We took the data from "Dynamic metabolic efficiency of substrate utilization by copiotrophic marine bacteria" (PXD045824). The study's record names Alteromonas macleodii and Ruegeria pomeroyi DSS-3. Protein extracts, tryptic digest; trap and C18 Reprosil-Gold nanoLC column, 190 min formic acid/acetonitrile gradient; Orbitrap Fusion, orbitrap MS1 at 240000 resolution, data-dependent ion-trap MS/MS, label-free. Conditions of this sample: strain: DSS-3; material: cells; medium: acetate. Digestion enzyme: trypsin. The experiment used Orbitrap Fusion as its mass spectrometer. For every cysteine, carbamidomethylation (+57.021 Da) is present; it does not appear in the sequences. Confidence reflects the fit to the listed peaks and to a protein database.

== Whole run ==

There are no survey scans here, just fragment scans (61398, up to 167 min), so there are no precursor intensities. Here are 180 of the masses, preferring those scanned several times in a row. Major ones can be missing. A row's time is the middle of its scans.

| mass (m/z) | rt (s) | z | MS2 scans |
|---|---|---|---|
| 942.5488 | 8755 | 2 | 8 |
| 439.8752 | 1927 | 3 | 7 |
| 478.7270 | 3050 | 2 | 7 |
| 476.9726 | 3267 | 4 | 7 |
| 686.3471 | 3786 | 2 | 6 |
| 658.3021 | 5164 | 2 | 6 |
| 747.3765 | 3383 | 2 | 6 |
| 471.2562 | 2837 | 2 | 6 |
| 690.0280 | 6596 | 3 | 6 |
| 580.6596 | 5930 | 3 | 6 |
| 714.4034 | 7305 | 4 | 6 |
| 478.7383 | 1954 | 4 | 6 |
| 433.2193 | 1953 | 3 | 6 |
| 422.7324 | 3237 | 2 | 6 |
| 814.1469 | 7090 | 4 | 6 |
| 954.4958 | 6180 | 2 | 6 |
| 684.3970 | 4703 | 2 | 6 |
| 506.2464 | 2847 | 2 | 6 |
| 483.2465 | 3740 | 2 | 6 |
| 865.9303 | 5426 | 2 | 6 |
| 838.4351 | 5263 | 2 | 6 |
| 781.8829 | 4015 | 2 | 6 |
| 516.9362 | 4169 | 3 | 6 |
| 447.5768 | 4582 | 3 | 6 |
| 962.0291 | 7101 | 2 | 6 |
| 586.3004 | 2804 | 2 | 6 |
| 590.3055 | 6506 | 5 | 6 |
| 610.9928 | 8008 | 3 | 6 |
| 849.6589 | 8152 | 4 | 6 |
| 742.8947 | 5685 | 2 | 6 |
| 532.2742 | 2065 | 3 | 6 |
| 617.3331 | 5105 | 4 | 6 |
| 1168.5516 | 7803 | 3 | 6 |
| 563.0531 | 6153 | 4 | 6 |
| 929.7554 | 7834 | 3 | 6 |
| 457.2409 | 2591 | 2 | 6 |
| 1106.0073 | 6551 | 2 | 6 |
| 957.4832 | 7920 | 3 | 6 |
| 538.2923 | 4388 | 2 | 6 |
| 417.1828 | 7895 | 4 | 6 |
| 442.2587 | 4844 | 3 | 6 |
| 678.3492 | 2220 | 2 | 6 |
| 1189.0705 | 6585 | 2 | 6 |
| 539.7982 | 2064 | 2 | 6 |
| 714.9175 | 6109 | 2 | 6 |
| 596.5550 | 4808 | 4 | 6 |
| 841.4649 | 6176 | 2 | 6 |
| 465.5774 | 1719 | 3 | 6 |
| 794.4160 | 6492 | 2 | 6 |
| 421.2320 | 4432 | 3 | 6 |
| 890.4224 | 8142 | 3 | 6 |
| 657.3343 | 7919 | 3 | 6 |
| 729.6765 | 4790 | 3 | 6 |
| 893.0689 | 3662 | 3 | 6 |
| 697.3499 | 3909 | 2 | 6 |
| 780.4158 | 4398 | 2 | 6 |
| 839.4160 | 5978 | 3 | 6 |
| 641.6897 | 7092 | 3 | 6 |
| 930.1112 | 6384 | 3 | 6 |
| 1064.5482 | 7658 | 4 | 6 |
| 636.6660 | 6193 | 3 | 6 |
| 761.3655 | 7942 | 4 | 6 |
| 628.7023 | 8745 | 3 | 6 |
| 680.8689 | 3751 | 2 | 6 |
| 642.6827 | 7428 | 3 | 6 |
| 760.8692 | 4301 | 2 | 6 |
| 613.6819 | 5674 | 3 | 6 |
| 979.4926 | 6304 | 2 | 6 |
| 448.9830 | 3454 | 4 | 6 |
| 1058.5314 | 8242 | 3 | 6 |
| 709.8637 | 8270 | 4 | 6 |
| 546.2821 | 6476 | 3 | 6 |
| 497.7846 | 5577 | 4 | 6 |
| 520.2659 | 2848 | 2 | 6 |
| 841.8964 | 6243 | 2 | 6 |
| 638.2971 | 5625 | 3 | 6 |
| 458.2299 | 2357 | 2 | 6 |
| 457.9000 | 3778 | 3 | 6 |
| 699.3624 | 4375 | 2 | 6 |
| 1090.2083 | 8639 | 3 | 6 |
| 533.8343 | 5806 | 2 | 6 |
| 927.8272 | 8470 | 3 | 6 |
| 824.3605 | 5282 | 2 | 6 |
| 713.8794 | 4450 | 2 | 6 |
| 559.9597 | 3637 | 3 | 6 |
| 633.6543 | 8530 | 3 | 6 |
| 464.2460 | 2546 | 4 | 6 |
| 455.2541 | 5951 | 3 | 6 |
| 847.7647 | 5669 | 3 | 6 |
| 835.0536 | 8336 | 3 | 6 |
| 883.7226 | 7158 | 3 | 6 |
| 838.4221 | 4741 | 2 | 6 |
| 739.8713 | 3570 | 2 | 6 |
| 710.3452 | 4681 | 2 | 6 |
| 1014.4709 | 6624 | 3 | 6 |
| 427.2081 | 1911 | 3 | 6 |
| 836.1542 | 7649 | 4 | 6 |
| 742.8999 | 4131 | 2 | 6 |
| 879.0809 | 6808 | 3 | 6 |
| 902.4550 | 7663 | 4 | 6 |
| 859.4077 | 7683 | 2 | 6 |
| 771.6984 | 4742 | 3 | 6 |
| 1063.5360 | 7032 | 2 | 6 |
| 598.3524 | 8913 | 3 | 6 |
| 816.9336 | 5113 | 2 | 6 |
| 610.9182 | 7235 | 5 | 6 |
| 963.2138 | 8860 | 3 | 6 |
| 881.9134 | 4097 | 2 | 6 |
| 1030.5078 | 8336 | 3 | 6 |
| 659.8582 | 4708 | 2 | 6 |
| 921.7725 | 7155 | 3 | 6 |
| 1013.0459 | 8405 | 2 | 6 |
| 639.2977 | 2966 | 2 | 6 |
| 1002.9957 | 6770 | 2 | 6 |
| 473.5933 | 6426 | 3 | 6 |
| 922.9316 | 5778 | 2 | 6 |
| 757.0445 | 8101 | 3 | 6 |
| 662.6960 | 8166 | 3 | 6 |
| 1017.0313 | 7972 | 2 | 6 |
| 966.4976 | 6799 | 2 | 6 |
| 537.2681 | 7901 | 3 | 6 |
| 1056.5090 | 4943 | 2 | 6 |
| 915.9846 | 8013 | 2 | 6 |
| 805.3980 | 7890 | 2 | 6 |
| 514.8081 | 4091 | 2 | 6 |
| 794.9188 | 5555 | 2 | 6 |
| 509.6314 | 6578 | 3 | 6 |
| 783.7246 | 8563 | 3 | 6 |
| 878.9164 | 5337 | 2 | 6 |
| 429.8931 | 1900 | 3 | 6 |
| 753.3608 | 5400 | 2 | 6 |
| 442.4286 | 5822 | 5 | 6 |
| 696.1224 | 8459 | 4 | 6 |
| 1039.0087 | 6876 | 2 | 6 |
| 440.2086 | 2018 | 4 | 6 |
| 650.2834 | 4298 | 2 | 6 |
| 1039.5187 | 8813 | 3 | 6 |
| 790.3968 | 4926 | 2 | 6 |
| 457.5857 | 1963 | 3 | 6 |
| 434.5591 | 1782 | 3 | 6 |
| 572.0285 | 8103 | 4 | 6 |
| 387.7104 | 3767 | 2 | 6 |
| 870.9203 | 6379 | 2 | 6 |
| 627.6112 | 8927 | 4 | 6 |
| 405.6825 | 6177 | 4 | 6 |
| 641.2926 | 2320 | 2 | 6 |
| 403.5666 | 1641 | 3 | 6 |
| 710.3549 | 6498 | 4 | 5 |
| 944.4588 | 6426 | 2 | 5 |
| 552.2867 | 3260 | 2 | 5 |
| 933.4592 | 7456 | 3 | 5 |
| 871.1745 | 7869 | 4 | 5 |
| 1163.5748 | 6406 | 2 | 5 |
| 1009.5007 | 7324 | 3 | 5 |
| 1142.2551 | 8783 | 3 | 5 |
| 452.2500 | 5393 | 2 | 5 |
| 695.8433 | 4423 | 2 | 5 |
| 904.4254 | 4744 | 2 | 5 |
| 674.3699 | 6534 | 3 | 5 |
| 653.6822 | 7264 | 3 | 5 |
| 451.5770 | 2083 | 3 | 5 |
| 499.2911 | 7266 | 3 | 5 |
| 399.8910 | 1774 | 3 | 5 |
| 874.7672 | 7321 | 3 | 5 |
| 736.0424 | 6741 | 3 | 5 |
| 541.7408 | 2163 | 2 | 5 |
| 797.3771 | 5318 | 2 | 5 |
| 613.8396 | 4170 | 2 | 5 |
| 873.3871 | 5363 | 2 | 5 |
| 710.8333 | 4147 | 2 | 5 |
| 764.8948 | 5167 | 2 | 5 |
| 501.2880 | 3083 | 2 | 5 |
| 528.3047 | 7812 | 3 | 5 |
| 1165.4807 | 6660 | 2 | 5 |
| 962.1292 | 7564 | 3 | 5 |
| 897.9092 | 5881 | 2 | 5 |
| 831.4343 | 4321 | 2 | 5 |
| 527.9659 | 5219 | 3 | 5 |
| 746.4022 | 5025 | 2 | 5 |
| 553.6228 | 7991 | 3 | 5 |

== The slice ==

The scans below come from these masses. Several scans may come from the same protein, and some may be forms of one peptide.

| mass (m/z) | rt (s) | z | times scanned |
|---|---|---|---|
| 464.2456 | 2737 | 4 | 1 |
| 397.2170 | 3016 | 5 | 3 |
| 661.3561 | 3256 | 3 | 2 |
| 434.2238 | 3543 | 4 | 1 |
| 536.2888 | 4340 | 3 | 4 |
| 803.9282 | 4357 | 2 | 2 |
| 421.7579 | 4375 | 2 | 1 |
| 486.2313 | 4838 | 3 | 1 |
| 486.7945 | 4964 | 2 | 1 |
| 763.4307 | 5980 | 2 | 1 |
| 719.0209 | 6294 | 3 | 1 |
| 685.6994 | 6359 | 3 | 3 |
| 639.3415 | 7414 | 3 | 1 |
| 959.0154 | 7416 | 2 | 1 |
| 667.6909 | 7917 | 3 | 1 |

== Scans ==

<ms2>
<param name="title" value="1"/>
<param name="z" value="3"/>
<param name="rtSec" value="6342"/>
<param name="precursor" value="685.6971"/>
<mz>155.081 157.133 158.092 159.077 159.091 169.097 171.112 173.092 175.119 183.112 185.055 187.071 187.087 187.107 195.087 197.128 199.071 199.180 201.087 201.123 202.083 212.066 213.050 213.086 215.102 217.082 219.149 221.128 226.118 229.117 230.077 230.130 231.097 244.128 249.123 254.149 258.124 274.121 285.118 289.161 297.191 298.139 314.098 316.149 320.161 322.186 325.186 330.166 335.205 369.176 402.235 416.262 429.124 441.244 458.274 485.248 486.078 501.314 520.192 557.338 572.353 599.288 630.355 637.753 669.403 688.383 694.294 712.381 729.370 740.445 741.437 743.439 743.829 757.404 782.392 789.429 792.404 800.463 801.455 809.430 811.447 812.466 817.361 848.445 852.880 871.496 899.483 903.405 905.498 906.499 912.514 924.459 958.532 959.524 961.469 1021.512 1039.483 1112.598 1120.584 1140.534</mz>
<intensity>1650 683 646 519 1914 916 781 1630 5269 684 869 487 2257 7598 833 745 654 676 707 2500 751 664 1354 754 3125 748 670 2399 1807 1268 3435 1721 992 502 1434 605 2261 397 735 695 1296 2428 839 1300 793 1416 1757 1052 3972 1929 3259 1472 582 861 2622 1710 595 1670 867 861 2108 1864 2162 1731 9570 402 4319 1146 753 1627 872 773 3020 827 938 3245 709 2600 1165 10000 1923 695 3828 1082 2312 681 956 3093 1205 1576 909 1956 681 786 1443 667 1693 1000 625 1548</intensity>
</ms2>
Matched peaks: nothing assigned
Top candidate: unidentified
A peptide near this m/z would explain some peaks: DNTDDPLNYFR/2 at m/z 685.30, with 175.119 -> y_1; 230.077 -> b_2; 322.186 -> y_2; 485.248 -> y_3; 712.381 -> y_5; 809.430 -> y_6; 924.459 -> y_7; 1039.483 -> y_8; 1140.534 -> y_9

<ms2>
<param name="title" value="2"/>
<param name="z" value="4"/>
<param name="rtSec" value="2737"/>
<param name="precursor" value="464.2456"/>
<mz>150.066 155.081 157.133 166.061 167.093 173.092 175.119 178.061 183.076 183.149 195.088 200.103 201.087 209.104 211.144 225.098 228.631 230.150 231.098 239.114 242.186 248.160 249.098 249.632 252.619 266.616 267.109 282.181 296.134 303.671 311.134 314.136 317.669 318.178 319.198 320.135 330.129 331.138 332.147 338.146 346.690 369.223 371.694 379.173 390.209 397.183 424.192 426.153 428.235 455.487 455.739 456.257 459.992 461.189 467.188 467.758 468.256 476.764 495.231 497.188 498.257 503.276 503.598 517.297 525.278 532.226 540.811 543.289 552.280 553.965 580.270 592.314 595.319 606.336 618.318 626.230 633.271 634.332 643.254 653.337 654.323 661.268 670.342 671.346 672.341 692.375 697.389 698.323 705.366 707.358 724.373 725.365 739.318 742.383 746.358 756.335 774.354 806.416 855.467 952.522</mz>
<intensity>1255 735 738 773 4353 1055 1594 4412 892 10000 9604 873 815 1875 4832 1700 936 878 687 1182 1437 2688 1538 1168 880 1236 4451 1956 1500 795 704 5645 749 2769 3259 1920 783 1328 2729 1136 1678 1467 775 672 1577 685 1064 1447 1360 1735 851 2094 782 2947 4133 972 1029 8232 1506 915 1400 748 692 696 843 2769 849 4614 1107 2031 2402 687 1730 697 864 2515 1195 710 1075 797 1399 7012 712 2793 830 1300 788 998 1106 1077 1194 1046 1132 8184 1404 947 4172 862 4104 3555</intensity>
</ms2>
Matched peaks: 155.081 -> int. AT-H2O; 167.093 -> a_2; 173.092 -> int. AT; 183.076 -> int. EA-H2O; 183.149 -> int. PL-CO; 195.088 -> b_2; 200.103 -> int. AQ; 201.087 -> int. EA; 209.104 -> int. HA; 211.144 -> int. PL; 225.098 -> int. SH; 228.631 -> y_4++; 230.150 -> y_2-H2O; 231.098 -> b_4++; 239.114 -> int. HE-CO; 242.186 -> int. LK; 248.160 -> y_2; 249.098 -> int. HE-H2O; 266.616 -> b_5++; 267.109 -> int. HE; 282.181 -> int. PLA; 296.134 -> int. SHA; 314.136 -> b_3-H2O; 318.178 -> y_9+++; 319.198 -> y_3; 320.135 -> int. HEA-H2O; 330.129 -> int. EAE; 331.138 -> b_6++; 332.147 -> b_3; 338.146 -> int. HEA; 371.694 -> y_7++; 397.183 -> int. SHAT; 424.192 -> int. AQSH; 428.235 -> y_8++; 456.257 -> y_4; 459.992 -> p-NH3++++; 461.189 -> b_4; 467.188 -> int. HEAE; 467.758 -> y_9-H2O++; 468.256 -> y_9-H2O++ isotope; 476.764 -> y_9++; 525.278 -> y_5-H2O; 532.226 -> b_5; 540.811 -> y_10++; 543.289 -> y_5; 553.965 -> y_15+++; 592.314 -> b_11++; 633.271 -> a_6; 634.332 -> int. PLAQSH; 643.254 -> b_6-H2O; 653.337 -> y_6-H2O; 654.323 -> y_6-NH3; 661.268 -> b_6; 671.346 -> y_6; 697.389 -> y_13++; 724.373 -> y_7-H2O; 742.383 -> y_7; 746.358 -> a_7; 756.335 -> b_7-H2O; 774.354 -> b_7; 855.467 -> y_8; 952.522 -> y_9
Top candidate: GHHEAELKPLAQSHATK
Confidence: 99%

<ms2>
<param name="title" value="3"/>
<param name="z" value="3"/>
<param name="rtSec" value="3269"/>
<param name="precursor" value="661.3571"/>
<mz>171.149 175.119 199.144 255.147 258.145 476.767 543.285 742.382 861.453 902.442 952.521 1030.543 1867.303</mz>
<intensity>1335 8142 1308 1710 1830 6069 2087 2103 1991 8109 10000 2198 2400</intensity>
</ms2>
Compared with scan 2, this peptide measures about 128.10 Da heavier. The peaks in common include that scan's y_5, y_7, y_9 and y_9++. Shifted by that mass: that scan's b_7 to 902.442 (b_8 here).
Matched peaks: 476.767 -> y_9++; 543.285 -> y_5; 742.382 -> y_7; 902.442 -> b_8; 952.521 -> y_9; 1030.543 -> b_9
Top candidate: KGHHEAELKPLAQSHATK
Confidence: 60%

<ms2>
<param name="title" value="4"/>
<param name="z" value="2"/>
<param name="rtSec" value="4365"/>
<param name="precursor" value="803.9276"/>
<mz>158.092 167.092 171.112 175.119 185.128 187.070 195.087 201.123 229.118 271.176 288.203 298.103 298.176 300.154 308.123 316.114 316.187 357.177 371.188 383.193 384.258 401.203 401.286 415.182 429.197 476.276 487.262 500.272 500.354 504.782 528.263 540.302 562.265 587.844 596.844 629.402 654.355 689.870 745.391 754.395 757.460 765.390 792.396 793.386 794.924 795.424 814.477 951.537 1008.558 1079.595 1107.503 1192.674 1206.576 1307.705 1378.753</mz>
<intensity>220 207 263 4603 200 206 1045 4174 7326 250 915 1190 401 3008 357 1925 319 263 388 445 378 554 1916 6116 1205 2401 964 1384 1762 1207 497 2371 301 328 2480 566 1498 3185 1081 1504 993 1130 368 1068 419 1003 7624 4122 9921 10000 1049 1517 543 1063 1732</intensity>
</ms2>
Matched peaks: 158.092 -> y_1-NH3; 167.092 -> int. GH-CO; 175.119 -> y_1; 185.128 -> int. IA; 187.070 -> int. AD; 195.087 -> int. GH; 201.123 -> a_2; 229.118 -> b_2; 271.176 -> y_2-NH3; 288.203 -> y_2; 298.103 -> int. EAD-H2O; 300.154 -> b_3; 316.114 -> int. EAD; 357.177 -> int. QEV; 384.258 -> y_3-NH3; 401.286 -> y_3; 415.182 -> b_4; 429.197 -> int. EADI; 476.276 -> y_8++; 500.272 -> a_5; 500.354 -> y_4; 504.782 -> y_9++; 528.263 -> b_5; 540.302 -> y_10++; 587.844 -> y_11-H2O++; 596.844 -> y_11++; 629.402 -> y_5; 654.355 -> y_12++; 689.870 -> y_13++; 745.391 -> y_14-H2O++; 754.395 -> y_14++; 757.460 -> y_6; 765.390 -> a_8; 793.386 -> b_8; 794.924 -> p-H2O++; 795.424 -> p-NH3++; 814.477 -> y_7; 951.537 -> y_8; 1008.558 -> y_9; 1079.595 -> y_10; 1107.503 -> b_11; 1192.674 -> y_11; 1206.576 -> b_12; 1307.705 -> y_12; 1378.753 -> y_13
Top candidate: VEADIAGHGQEVLIR
Confidence: 99%

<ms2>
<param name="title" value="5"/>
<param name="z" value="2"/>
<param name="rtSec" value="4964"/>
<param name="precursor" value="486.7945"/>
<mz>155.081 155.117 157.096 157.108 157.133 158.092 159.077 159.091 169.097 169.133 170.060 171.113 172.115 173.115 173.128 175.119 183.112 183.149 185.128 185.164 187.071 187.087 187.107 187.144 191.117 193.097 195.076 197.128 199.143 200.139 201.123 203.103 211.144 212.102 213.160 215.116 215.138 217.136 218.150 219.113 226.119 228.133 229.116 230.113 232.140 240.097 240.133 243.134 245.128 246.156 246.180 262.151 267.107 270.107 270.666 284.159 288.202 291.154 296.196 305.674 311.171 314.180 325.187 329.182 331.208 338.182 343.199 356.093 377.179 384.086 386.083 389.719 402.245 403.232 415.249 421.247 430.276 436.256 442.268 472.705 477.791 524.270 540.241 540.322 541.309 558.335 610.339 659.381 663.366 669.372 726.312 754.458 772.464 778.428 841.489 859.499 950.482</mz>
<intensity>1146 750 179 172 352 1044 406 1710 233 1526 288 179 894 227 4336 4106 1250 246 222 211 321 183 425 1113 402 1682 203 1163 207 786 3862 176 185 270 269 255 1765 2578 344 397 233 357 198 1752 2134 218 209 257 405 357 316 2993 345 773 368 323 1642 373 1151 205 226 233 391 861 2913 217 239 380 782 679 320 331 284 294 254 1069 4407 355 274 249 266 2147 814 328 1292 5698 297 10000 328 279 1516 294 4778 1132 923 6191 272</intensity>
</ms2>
Matched peaks: 157.096 -> int. VG; 157.108 -> y_1-H2O; 158.092 -> y_1-NH3; 173.128 -> a_2; 175.119 -> y_1; 183.112 -> b_2-H2O; 187.144 -> int. LT-CO; 197.128 -> int. LT-H2O; 199.143 -> int. VV; 200.139 -> int. QV-CO; 201.123 -> b_2; 212.102 -> int. TQ-H2O; 215.116 -> y_2-NH3; 215.138 -> int. LT; 228.133 -> int. QV; 230.113 -> int. TQ; 232.140 -> y_2; 296.196 -> b_3-H2O; 311.171 -> int. TQV-H2O; 314.180 -> y_3-NH3; 325.187 -> int. LTQ-H2O; 329.182 -> int. TQV; 331.208 -> y_3; 343.199 -> int. LTQ; 415.249 -> b_4; 421.247 -> y_8-H2O++; 430.276 -> y_4; 442.268 -> int. LTQV; 477.791 -> p-H2O++; 541.309 -> y_5-NH3; 558.335 -> y_5; 659.381 -> y_6; 754.458 -> y_7-H2O; 772.464 -> y_7; 841.489 -> y_8-H2O; 859.499 -> y_8
Top candidate: LSLTQVVGR
Confidence: 99%

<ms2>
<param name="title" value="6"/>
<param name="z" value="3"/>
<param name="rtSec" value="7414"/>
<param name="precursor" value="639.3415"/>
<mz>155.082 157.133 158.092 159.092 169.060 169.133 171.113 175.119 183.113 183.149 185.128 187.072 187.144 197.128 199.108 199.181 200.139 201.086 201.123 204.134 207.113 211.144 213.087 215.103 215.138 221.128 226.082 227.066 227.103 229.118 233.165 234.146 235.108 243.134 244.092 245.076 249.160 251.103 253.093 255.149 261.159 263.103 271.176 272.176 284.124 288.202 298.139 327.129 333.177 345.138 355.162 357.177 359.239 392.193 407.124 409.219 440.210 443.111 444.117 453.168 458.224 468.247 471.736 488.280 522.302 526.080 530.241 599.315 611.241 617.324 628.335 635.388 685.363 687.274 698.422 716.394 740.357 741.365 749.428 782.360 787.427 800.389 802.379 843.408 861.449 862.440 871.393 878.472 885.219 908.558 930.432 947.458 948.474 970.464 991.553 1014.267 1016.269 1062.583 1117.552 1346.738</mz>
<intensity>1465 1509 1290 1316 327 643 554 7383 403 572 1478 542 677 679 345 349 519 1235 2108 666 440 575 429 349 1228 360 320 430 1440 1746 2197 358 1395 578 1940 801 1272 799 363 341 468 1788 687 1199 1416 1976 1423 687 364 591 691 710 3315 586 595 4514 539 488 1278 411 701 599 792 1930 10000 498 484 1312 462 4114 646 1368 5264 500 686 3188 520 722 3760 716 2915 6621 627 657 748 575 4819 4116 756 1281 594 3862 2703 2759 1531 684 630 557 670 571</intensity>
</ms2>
Matched peaks: 158.092 -> y_1-NH3; 175.119 -> y_1; 201.123 -> a_2; 229.118 -> b_2; 271.176 -> y_2-NH3; 284.124 -> int. GPE; 288.202 -> y_2; 298.139 -> int. PEA; 327.129 -> int. DQT-H2O; 345.138 -> int. DQT; 355.162 -> int. GPEA; 357.177 -> b_3; 359.239 -> y_3; 440.210 -> b_4-H2O; 458.224 -> b_4; 522.302 -> y_4; 628.335 -> b_6; 635.388 -> y_5; 749.428 -> y_6; 861.449 -> y_7-NH3; 878.472 -> y_7; 991.553 -> y_8; 1062.583 -> y_9
Top candidate: IDQTLGPEALENLYALR
Confidence: 99%
Probably mixed in: LFGTHDEAVFDYLSFR/3 at m/z 639.64, with 261.159 -> b_2; 409.219 -> y_3; 685.363 -> y_5; 800.389 -> y_6; 871.393 -> b_8; 947.458 -> y_7; 970.464 -> b_9

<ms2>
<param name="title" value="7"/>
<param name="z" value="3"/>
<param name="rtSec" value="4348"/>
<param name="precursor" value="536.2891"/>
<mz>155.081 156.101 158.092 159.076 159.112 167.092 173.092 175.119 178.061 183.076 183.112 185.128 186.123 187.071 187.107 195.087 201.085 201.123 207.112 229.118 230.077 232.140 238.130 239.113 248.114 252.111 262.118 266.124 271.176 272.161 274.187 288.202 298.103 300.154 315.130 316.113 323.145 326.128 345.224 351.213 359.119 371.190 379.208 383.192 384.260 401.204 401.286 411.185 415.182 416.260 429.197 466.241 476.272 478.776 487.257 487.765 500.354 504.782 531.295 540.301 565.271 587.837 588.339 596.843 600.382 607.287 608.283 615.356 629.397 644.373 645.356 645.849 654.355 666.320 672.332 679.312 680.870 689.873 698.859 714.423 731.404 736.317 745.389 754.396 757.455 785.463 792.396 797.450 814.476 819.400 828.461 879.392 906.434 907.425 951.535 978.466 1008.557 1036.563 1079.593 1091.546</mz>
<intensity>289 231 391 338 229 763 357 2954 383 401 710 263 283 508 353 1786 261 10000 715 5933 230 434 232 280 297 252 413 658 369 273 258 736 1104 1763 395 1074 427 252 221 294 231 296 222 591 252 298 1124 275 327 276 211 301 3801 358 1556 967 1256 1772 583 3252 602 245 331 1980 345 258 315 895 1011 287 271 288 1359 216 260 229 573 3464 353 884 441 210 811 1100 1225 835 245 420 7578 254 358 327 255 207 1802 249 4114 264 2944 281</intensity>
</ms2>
Same neutral mass as scan 4, in a different charge state and at about the same time. Recurring here: that scan's y_9, y_9++, y_10, y_10++, y_11++, y_12++, y_13++ and y_14++.
Matched peaks: 158.092 -> y_1-NH3; 159.076 -> int. AD-CO; 167.092 -> int. GH-CO; 173.092 -> int. EA-CO; 175.119 -> y_1; 183.076 -> int. EA-H2O; 185.128 -> int. IA; 187.071 -> int. AD; 195.087 -> int. GH; 201.085 -> int. EA; 201.123 -> a_2; 229.118 -> b_2; 252.111 -> int. GHG; 266.124 -> int. AGH; 271.176 -> y_2-NH3; 272.161 -> a_3; 288.202 -> y_2; 298.103 -> int. EAD-H2O; 300.154 -> b_3; 315.130 -> int. GQE; 316.113 -> int. EAD; 323.145 -> int. HGQ; 371.190 -> int. ADIA; 379.208 -> int. IAGH; 384.260 -> y_3-NH3; 401.286 -> y_3; 415.182 -> b_4; 429.197 -> int. EADI; 476.272 -> y_8++; 500.354 -> y_4; 504.782 -> y_9++; 531.295 -> y_10-H2O++; 540.301 -> y_10++; 587.837 -> y_11-H2O++; 588.339 -> y_11-H2O++ isotope; 596.843 -> y_11++; 629.397 -> y_5; 645.356 -> y_12-H2O++; 654.355 -> y_12++; 680.870 -> y_13-H2O++; 689.873 -> y_13++; 745.389 -> y_14-H2O++; 754.396 -> y_14++; 757.455 -> y_6; 797.450 -> y_7-NH3; 814.476 -> y_7; 951.535 -> y_8; 978.466 -> b_10; 1008.557 -> y_9; 1079.593 -> y_10
Top candidate: VEADIAGHGQEVLIR
Confidence: 99%

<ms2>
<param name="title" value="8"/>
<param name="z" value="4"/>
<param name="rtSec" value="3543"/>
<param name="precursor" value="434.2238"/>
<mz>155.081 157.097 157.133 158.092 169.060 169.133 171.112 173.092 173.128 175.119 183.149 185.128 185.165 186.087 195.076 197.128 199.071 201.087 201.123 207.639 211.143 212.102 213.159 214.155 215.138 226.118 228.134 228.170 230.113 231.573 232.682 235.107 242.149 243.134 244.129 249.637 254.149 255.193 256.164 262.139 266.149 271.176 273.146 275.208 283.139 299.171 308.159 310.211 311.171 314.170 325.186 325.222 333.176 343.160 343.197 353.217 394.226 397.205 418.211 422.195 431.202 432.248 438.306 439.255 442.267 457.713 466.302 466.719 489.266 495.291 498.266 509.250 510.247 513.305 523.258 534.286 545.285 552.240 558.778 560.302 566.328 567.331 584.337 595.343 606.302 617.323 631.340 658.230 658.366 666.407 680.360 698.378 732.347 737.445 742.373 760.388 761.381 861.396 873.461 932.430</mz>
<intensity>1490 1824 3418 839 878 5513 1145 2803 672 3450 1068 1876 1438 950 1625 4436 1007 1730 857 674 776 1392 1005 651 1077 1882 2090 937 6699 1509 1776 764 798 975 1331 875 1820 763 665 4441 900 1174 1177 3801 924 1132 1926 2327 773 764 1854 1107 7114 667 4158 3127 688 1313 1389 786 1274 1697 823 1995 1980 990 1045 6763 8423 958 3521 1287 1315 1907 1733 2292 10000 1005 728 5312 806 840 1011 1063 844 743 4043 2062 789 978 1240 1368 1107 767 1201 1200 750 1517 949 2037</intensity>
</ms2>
Matched peaks: nothing assigned
Top candidate: unassigned

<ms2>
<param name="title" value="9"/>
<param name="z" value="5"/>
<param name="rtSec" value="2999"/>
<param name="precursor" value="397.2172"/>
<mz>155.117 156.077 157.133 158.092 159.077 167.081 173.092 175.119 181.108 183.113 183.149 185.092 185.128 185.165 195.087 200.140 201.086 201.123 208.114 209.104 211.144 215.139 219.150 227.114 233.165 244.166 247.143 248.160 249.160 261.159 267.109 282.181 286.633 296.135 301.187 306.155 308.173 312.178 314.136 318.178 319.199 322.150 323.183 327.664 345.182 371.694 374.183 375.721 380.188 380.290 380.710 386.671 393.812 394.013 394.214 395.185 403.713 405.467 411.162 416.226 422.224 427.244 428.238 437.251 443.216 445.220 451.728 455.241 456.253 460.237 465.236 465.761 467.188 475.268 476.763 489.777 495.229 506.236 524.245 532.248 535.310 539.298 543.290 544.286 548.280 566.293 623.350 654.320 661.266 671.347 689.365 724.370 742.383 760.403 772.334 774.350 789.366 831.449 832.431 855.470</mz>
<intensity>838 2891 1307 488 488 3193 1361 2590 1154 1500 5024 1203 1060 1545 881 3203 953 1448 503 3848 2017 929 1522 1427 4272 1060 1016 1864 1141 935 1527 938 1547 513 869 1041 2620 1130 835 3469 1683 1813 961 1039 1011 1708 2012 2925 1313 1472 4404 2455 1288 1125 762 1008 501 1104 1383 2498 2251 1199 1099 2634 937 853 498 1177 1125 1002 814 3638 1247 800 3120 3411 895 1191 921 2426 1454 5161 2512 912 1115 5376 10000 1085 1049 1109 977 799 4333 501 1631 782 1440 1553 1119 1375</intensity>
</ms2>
Against scan 2, this peptide measures about 128.10 Da heavier. Shared peaks include scan 2's y_5, y_6, y_7, y_7++, y_8, y_8++, y_9++ and y_9+++. Moved by the same mass, divided by the ion's charge: that scan's b_2 to 323.183 (b_3 here), b_3 to 460.237 (b_4 here), b_6 to 789.366 (b_7 here), b_6++ to 395.185 (b_7++ here).
Matched peaks: 248.160 -> y_2; 282.181 -> int. PLA; 286.633 -> b_5-NH3++; 296.135 -> int. SHA; 301.187 -> y_3-H2O; 306.155 -> b_3-NH3; 318.178 -> y_9+++; 319.199 -> y_3; 322.150 -> b_6-NH3++; 323.183 -> b_3; 327.664 -> y_6-NH3++; 371.694 -> y_7++; 386.671 -> b_7-NH3++; 393.812 -> p-NH3^5; 394.013 -> p-NH3^5 isotope; 394.214 -> p-NH3^5 2nd isotope; 395.185 -> b_7++; 428.238 -> y_8++; 443.216 -> b_4-NH3; 451.728 -> b_8++; 456.253 -> y_4; 460.237 -> b_4; 467.188 -> int. HEAE; 476.763 -> y_9++; 543.290 -> y_5; 654.320 -> y_6-NH3; 671.347 -> y_6; 724.370 -> y_7-H2O; 742.383 -> y_7; 772.334 -> b_7-NH3; 789.366 -> b_7; 832.431 -> b_15++; 855.470 -> y_8
Top candidate: KGHHEAELKPLAQSHATK
Confidence: 99%

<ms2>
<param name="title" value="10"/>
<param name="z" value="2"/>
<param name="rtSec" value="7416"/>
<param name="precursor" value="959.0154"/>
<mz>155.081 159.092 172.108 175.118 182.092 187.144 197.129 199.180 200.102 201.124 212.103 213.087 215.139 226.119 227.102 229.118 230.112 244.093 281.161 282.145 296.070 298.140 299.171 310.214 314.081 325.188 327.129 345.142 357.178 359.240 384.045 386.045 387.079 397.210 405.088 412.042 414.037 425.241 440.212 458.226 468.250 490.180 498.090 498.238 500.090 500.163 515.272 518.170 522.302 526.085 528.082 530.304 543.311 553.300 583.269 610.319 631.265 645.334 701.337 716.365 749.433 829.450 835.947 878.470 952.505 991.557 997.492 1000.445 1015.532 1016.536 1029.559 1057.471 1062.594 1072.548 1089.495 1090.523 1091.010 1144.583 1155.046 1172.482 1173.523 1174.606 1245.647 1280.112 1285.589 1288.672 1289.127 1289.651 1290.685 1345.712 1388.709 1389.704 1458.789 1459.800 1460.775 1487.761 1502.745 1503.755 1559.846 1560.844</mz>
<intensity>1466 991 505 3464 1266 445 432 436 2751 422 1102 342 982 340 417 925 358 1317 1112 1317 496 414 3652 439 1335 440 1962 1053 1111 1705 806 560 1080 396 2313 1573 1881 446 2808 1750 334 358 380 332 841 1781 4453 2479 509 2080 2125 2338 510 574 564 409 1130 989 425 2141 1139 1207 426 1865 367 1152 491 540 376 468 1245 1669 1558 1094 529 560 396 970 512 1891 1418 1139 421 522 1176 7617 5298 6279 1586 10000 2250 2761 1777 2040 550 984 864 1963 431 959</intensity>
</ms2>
Matched peaks: 175.118 -> y_1; 201.124 -> a_2; 229.118 -> b_2; 298.140 -> int. PEA; 327.129 -> int. DQT-H2O; 345.142 -> int. DQT; 357.178 -> b_3; 359.240 -> y_3; 397.210 -> int. LGPE; 440.212 -> b_4-H2O; 458.226 -> b_4; 522.302 -> y_4; 553.300 -> b_5-H2O; 610.319 -> b_6-H2O; 749.433 -> y_6; 835.947 -> y_15-NH3++; 878.470 -> y_7; 991.557 -> y_8; 1062.594 -> y_9; 1174.606 -> y_10-NH3; 1288.672 -> y_11; 1345.712 -> y_12; 1458.789 -> y_13; 1459.800 -> y_13 isotope; 1559.846 -> y_14; 1560.844 -> y_14 isotope
Top candidate: IDQTLGPEALENLYALR via the M+1 peak
Confidence: 99%

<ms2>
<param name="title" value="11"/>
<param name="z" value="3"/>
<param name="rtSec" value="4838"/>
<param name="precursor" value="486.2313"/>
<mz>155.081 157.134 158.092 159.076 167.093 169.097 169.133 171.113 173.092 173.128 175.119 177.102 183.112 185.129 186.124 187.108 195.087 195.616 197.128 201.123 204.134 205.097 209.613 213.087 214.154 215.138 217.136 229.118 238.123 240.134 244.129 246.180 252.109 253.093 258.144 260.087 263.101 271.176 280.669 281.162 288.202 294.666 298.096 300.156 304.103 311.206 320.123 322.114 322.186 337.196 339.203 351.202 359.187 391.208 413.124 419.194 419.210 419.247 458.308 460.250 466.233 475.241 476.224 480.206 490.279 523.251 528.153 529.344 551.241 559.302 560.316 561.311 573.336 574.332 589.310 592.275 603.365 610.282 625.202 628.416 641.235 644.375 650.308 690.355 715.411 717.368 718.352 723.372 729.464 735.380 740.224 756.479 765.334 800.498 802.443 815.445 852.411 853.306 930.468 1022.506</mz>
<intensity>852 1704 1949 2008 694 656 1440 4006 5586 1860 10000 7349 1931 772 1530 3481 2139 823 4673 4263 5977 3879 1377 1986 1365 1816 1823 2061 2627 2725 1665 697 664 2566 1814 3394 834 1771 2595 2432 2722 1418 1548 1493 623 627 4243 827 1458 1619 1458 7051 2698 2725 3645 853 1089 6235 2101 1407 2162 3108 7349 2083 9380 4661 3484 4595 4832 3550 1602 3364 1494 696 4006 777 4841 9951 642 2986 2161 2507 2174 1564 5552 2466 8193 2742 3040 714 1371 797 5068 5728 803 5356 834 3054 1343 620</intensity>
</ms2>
Matched peaks: 158.092 -> y_1-NH3; 175.119 -> y_1; 201.123 -> a_2; 229.118 -> b_2; 271.176 -> y_2-NH3; 288.202 -> y_2; 419.247 -> y_3; 490.279 -> y_4; 603.365 -> y_5; 641.235 -> b_5; 815.445 -> y_7; 853.306 -> b_7; 930.468 -> y_8
Top candidate: LDCHDPDLAMLR via the M+1 peak
Confidence: 99%

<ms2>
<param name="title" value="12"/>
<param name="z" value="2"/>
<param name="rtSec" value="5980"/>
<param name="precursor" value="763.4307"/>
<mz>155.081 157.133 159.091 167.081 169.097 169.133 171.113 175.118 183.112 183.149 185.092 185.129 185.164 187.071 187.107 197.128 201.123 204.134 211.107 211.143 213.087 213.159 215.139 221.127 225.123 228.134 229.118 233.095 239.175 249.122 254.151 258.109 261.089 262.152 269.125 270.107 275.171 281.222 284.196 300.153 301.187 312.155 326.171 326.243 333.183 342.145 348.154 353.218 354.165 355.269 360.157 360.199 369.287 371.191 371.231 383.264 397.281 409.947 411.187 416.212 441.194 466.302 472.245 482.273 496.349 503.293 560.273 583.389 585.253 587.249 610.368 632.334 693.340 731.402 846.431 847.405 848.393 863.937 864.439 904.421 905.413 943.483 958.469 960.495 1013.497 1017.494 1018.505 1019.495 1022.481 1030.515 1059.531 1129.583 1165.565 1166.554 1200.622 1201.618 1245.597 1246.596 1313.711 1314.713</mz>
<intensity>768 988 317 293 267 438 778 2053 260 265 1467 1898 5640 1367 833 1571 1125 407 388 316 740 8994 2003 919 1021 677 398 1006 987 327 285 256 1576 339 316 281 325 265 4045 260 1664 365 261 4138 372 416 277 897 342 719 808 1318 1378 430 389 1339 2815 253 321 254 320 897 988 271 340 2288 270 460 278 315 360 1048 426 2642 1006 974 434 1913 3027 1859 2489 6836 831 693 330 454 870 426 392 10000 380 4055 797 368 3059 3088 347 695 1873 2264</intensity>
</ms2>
Matched peaks: 157.133 -> int. LA-CO; 167.081 -> int. SP-H2O; 169.097 -> int. VS-H2O; 171.113 -> int. AV; 175.118 -> y_1; 185.092 -> int. SP; 185.129 -> int. LA; 185.164 -> a_2; 187.071 -> int. EG; 187.107 -> int. VS; 201.123 -> int. VE-CO; 211.107 -> int. VE-H2O; 213.087 -> int. PD; 213.159 -> b_2; 229.118 -> int. VE; 262.152 -> y_2; 284.196 -> int. VLA; 300.153 -> int. EGL; 312.155 -> int. PDV; 326.243 -> b_3; 369.287 -> a_4; 371.191 -> int. EGLA; 371.231 -> int. LAVS; 383.264 -> int. VLAV; 397.281 -> b_4; 441.194 -> int. PDVE; 472.245 -> y_9++; 496.349 -> b_5; 503.293 -> y_5; 632.334 -> y_6; 731.402 -> y_7; 846.431 -> y_8; 943.483 -> y_9; 1013.497 -> y_10-NH3; 1030.515 -> y_10; 1129.583 -> y_11; 1200.622 -> y_12; 1201.618 -> y_12 isotope; 1313.711 -> y_13; 1314.713 -> y_13 isotope
Top candidate: IVLAVSPDVEGLASR
Confidence: 99%

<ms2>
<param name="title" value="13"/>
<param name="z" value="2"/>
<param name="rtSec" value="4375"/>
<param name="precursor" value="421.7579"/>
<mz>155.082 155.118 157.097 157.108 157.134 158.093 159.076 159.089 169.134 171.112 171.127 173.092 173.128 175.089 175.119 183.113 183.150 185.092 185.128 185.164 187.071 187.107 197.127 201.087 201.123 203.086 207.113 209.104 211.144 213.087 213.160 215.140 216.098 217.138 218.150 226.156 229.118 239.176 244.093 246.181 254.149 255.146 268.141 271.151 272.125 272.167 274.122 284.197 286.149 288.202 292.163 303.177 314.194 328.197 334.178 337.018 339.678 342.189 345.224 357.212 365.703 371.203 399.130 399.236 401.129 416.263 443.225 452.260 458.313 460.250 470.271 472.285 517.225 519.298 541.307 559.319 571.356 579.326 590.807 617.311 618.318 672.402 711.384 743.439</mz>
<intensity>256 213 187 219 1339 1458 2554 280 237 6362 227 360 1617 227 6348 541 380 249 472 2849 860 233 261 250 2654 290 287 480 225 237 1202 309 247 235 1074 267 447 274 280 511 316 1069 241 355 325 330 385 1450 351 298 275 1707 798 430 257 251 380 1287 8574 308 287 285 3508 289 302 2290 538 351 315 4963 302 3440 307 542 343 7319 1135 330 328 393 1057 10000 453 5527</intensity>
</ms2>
Matched peaks: 157.108 -> y_1-H2O; 157.134 -> int. AL-CO; 158.093 -> y_1-NH3; 171.112 -> b_2; 175.119 -> y_1; 185.128 -> int. AL; 185.164 -> int. LV-CO; 213.160 -> int. LV; 272.125 -> int. VDG; 284.197 -> b_3; 288.202 -> y_2; 328.197 -> y_3-NH3; 345.224 -> y_3; 443.225 -> y_4-NH3; 460.250 -> y_4; 541.307 -> y_5-H2O; 559.319 -> y_5; 672.402 -> y_6; 743.439 -> y_7
Top candidate: VALVDGLR
Confidence: 99%

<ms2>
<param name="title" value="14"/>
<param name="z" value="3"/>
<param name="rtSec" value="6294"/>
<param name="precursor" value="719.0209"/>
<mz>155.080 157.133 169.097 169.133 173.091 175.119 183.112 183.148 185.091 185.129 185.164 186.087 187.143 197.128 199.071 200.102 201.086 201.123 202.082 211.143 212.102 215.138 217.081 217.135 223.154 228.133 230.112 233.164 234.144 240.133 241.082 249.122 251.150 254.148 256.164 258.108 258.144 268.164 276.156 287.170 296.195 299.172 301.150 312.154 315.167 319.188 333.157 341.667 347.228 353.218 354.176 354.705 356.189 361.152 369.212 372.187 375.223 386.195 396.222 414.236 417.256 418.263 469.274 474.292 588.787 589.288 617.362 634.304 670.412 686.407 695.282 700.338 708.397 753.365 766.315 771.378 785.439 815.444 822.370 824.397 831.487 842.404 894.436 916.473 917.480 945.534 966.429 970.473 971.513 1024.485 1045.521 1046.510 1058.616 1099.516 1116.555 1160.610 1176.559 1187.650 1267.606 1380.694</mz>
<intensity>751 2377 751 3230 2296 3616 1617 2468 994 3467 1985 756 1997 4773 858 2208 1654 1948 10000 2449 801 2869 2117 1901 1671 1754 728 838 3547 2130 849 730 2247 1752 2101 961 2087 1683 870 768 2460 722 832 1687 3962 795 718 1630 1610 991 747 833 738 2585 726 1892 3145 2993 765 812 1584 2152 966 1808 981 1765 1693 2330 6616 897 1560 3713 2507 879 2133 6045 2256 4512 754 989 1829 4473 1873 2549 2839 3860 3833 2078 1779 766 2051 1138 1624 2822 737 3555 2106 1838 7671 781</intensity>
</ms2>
Matched peaks: nothing assigned
Top candidate: unassigned

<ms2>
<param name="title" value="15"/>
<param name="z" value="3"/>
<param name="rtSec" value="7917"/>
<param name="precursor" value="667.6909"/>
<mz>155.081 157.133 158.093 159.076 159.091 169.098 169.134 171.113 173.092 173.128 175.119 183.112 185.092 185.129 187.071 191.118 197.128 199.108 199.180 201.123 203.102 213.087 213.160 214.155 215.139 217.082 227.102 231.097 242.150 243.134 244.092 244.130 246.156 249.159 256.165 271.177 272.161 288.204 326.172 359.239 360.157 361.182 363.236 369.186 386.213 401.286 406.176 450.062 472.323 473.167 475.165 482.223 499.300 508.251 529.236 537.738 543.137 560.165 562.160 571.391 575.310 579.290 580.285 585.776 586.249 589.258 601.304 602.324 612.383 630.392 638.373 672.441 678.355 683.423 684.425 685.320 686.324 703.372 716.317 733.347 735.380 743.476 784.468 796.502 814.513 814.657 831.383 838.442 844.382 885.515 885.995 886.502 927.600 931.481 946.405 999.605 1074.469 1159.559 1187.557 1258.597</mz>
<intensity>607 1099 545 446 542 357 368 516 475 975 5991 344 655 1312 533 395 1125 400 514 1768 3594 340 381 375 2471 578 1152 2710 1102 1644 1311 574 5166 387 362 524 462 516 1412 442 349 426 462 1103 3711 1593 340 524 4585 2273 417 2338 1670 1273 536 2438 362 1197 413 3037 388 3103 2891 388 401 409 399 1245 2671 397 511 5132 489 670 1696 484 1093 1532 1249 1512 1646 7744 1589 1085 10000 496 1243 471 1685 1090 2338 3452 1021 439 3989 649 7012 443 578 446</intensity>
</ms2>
Matched peaks: 155.081 -> int. AT-H2O; 157.133 -> int. IA-CO; 158.093 -> y_1-NH3; 171.113 -> int. VA; 173.092 -> int. AT; 173.128 -> int. TV-CO; 175.119 -> y_1; 183.112 -> int. TV-H2O; 185.129 -> int. IA; 201.123 -> int. TV; 203.102 -> a_2; 213.087 -> b_2-H2O; 214.155 -> int. QI-CO; 215.139 -> int. IE-CO; 217.082 -> int. ES; 231.097 -> b_2; 242.150 -> int. QI; 243.134 -> int. IE; 244.092 -> int. DQ; 244.130 -> int. AAT; 256.165 -> int. IAA; 271.177 -> y_2-NH3; 272.161 -> int. ATV; 288.204 -> y_2; 363.236 -> y_7-H2O++; 401.286 -> y_3; 472.323 -> y_4; 537.738 -> b_9++; 571.391 -> y_5; 589.258 -> b_5; 672.441 -> y_6; 685.320 -> b_6-NH3; 743.476 -> y_7; 796.502 -> y_8-H2O; 814.513 -> y_8; 831.383 -> b_7; 885.995 -> y_16++; 886.502 -> y_16++ isotope; 927.600 -> y_9; 946.405 -> b_8; 1074.469 -> b_9; 1159.559 -> a_10; 1187.557 -> b_10; 1258.597 -> b_11
Top candidate: TESDRIEDQIAATVALLR
Confidence: 99%

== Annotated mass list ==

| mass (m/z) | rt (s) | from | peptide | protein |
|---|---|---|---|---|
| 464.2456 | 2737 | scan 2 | GHHEAELKPLAQSHATK | MB of Equus caballus, a contaminant |
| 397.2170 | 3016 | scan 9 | KGHHEAELKPLAQSHATK | MB of Equus caballus, a contaminant |
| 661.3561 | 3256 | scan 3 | KGHHEAELKPLAQSHATK (uncertain) | MB of Equus caballus, a contaminant, if the peptide is right |
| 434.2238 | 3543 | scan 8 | unlabelled | - |
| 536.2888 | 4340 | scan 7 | VEADIAGHGQEVLIR | MB of Equus caballus, a contaminant |
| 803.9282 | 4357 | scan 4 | VEADIAGHGQEVLIR | MB of Equus caballus, a contaminant |
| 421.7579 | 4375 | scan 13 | VALVDGLR | Glycosyltransferase (Q5LN81) |
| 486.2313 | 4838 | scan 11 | LDCHDPDLAMLR via the M+1 peak | dnaG |
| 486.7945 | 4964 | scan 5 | LSLTQVVGR | dnaG |
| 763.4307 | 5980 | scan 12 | IVLAVSPDVEGLASR | Glycosyltransferase (Q5LN81) |
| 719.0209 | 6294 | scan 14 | unlabelled | - |
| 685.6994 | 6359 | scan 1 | unlabelled | - |
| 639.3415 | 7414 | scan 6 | IDQTLGPEALENLYALR | dnaG |
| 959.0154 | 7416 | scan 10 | IDQTLGPEALENLYALR via the M+1 peak | dnaG |
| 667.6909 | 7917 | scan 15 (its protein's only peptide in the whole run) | TESDRIEDQIAATVALLR | Uncharacterized protein (Q5LPA6) (rests on one peptide) |

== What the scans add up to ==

- Scans 2, 4, 7 and 9: 3 peptides of Myoglobin (MB, P68082, Equus caballus), a common contaminant. These scans cover residues 18-32 and 80-97 of its 154 residues. Scan 3 may belong here too.
- Scans 5, 6, 10 and 11: 3 peptides of DNA primase (dnaG, Q5LSL8). These scans cover residues 15-23, 495-506 and 524-540 of its 649 residues.
- Scans 12 and 13: 2 peptides of Glycosyltransferase (SPO3331, Q5LN81). These scans cover residues 52-66 and 174-181 of its 203 residues.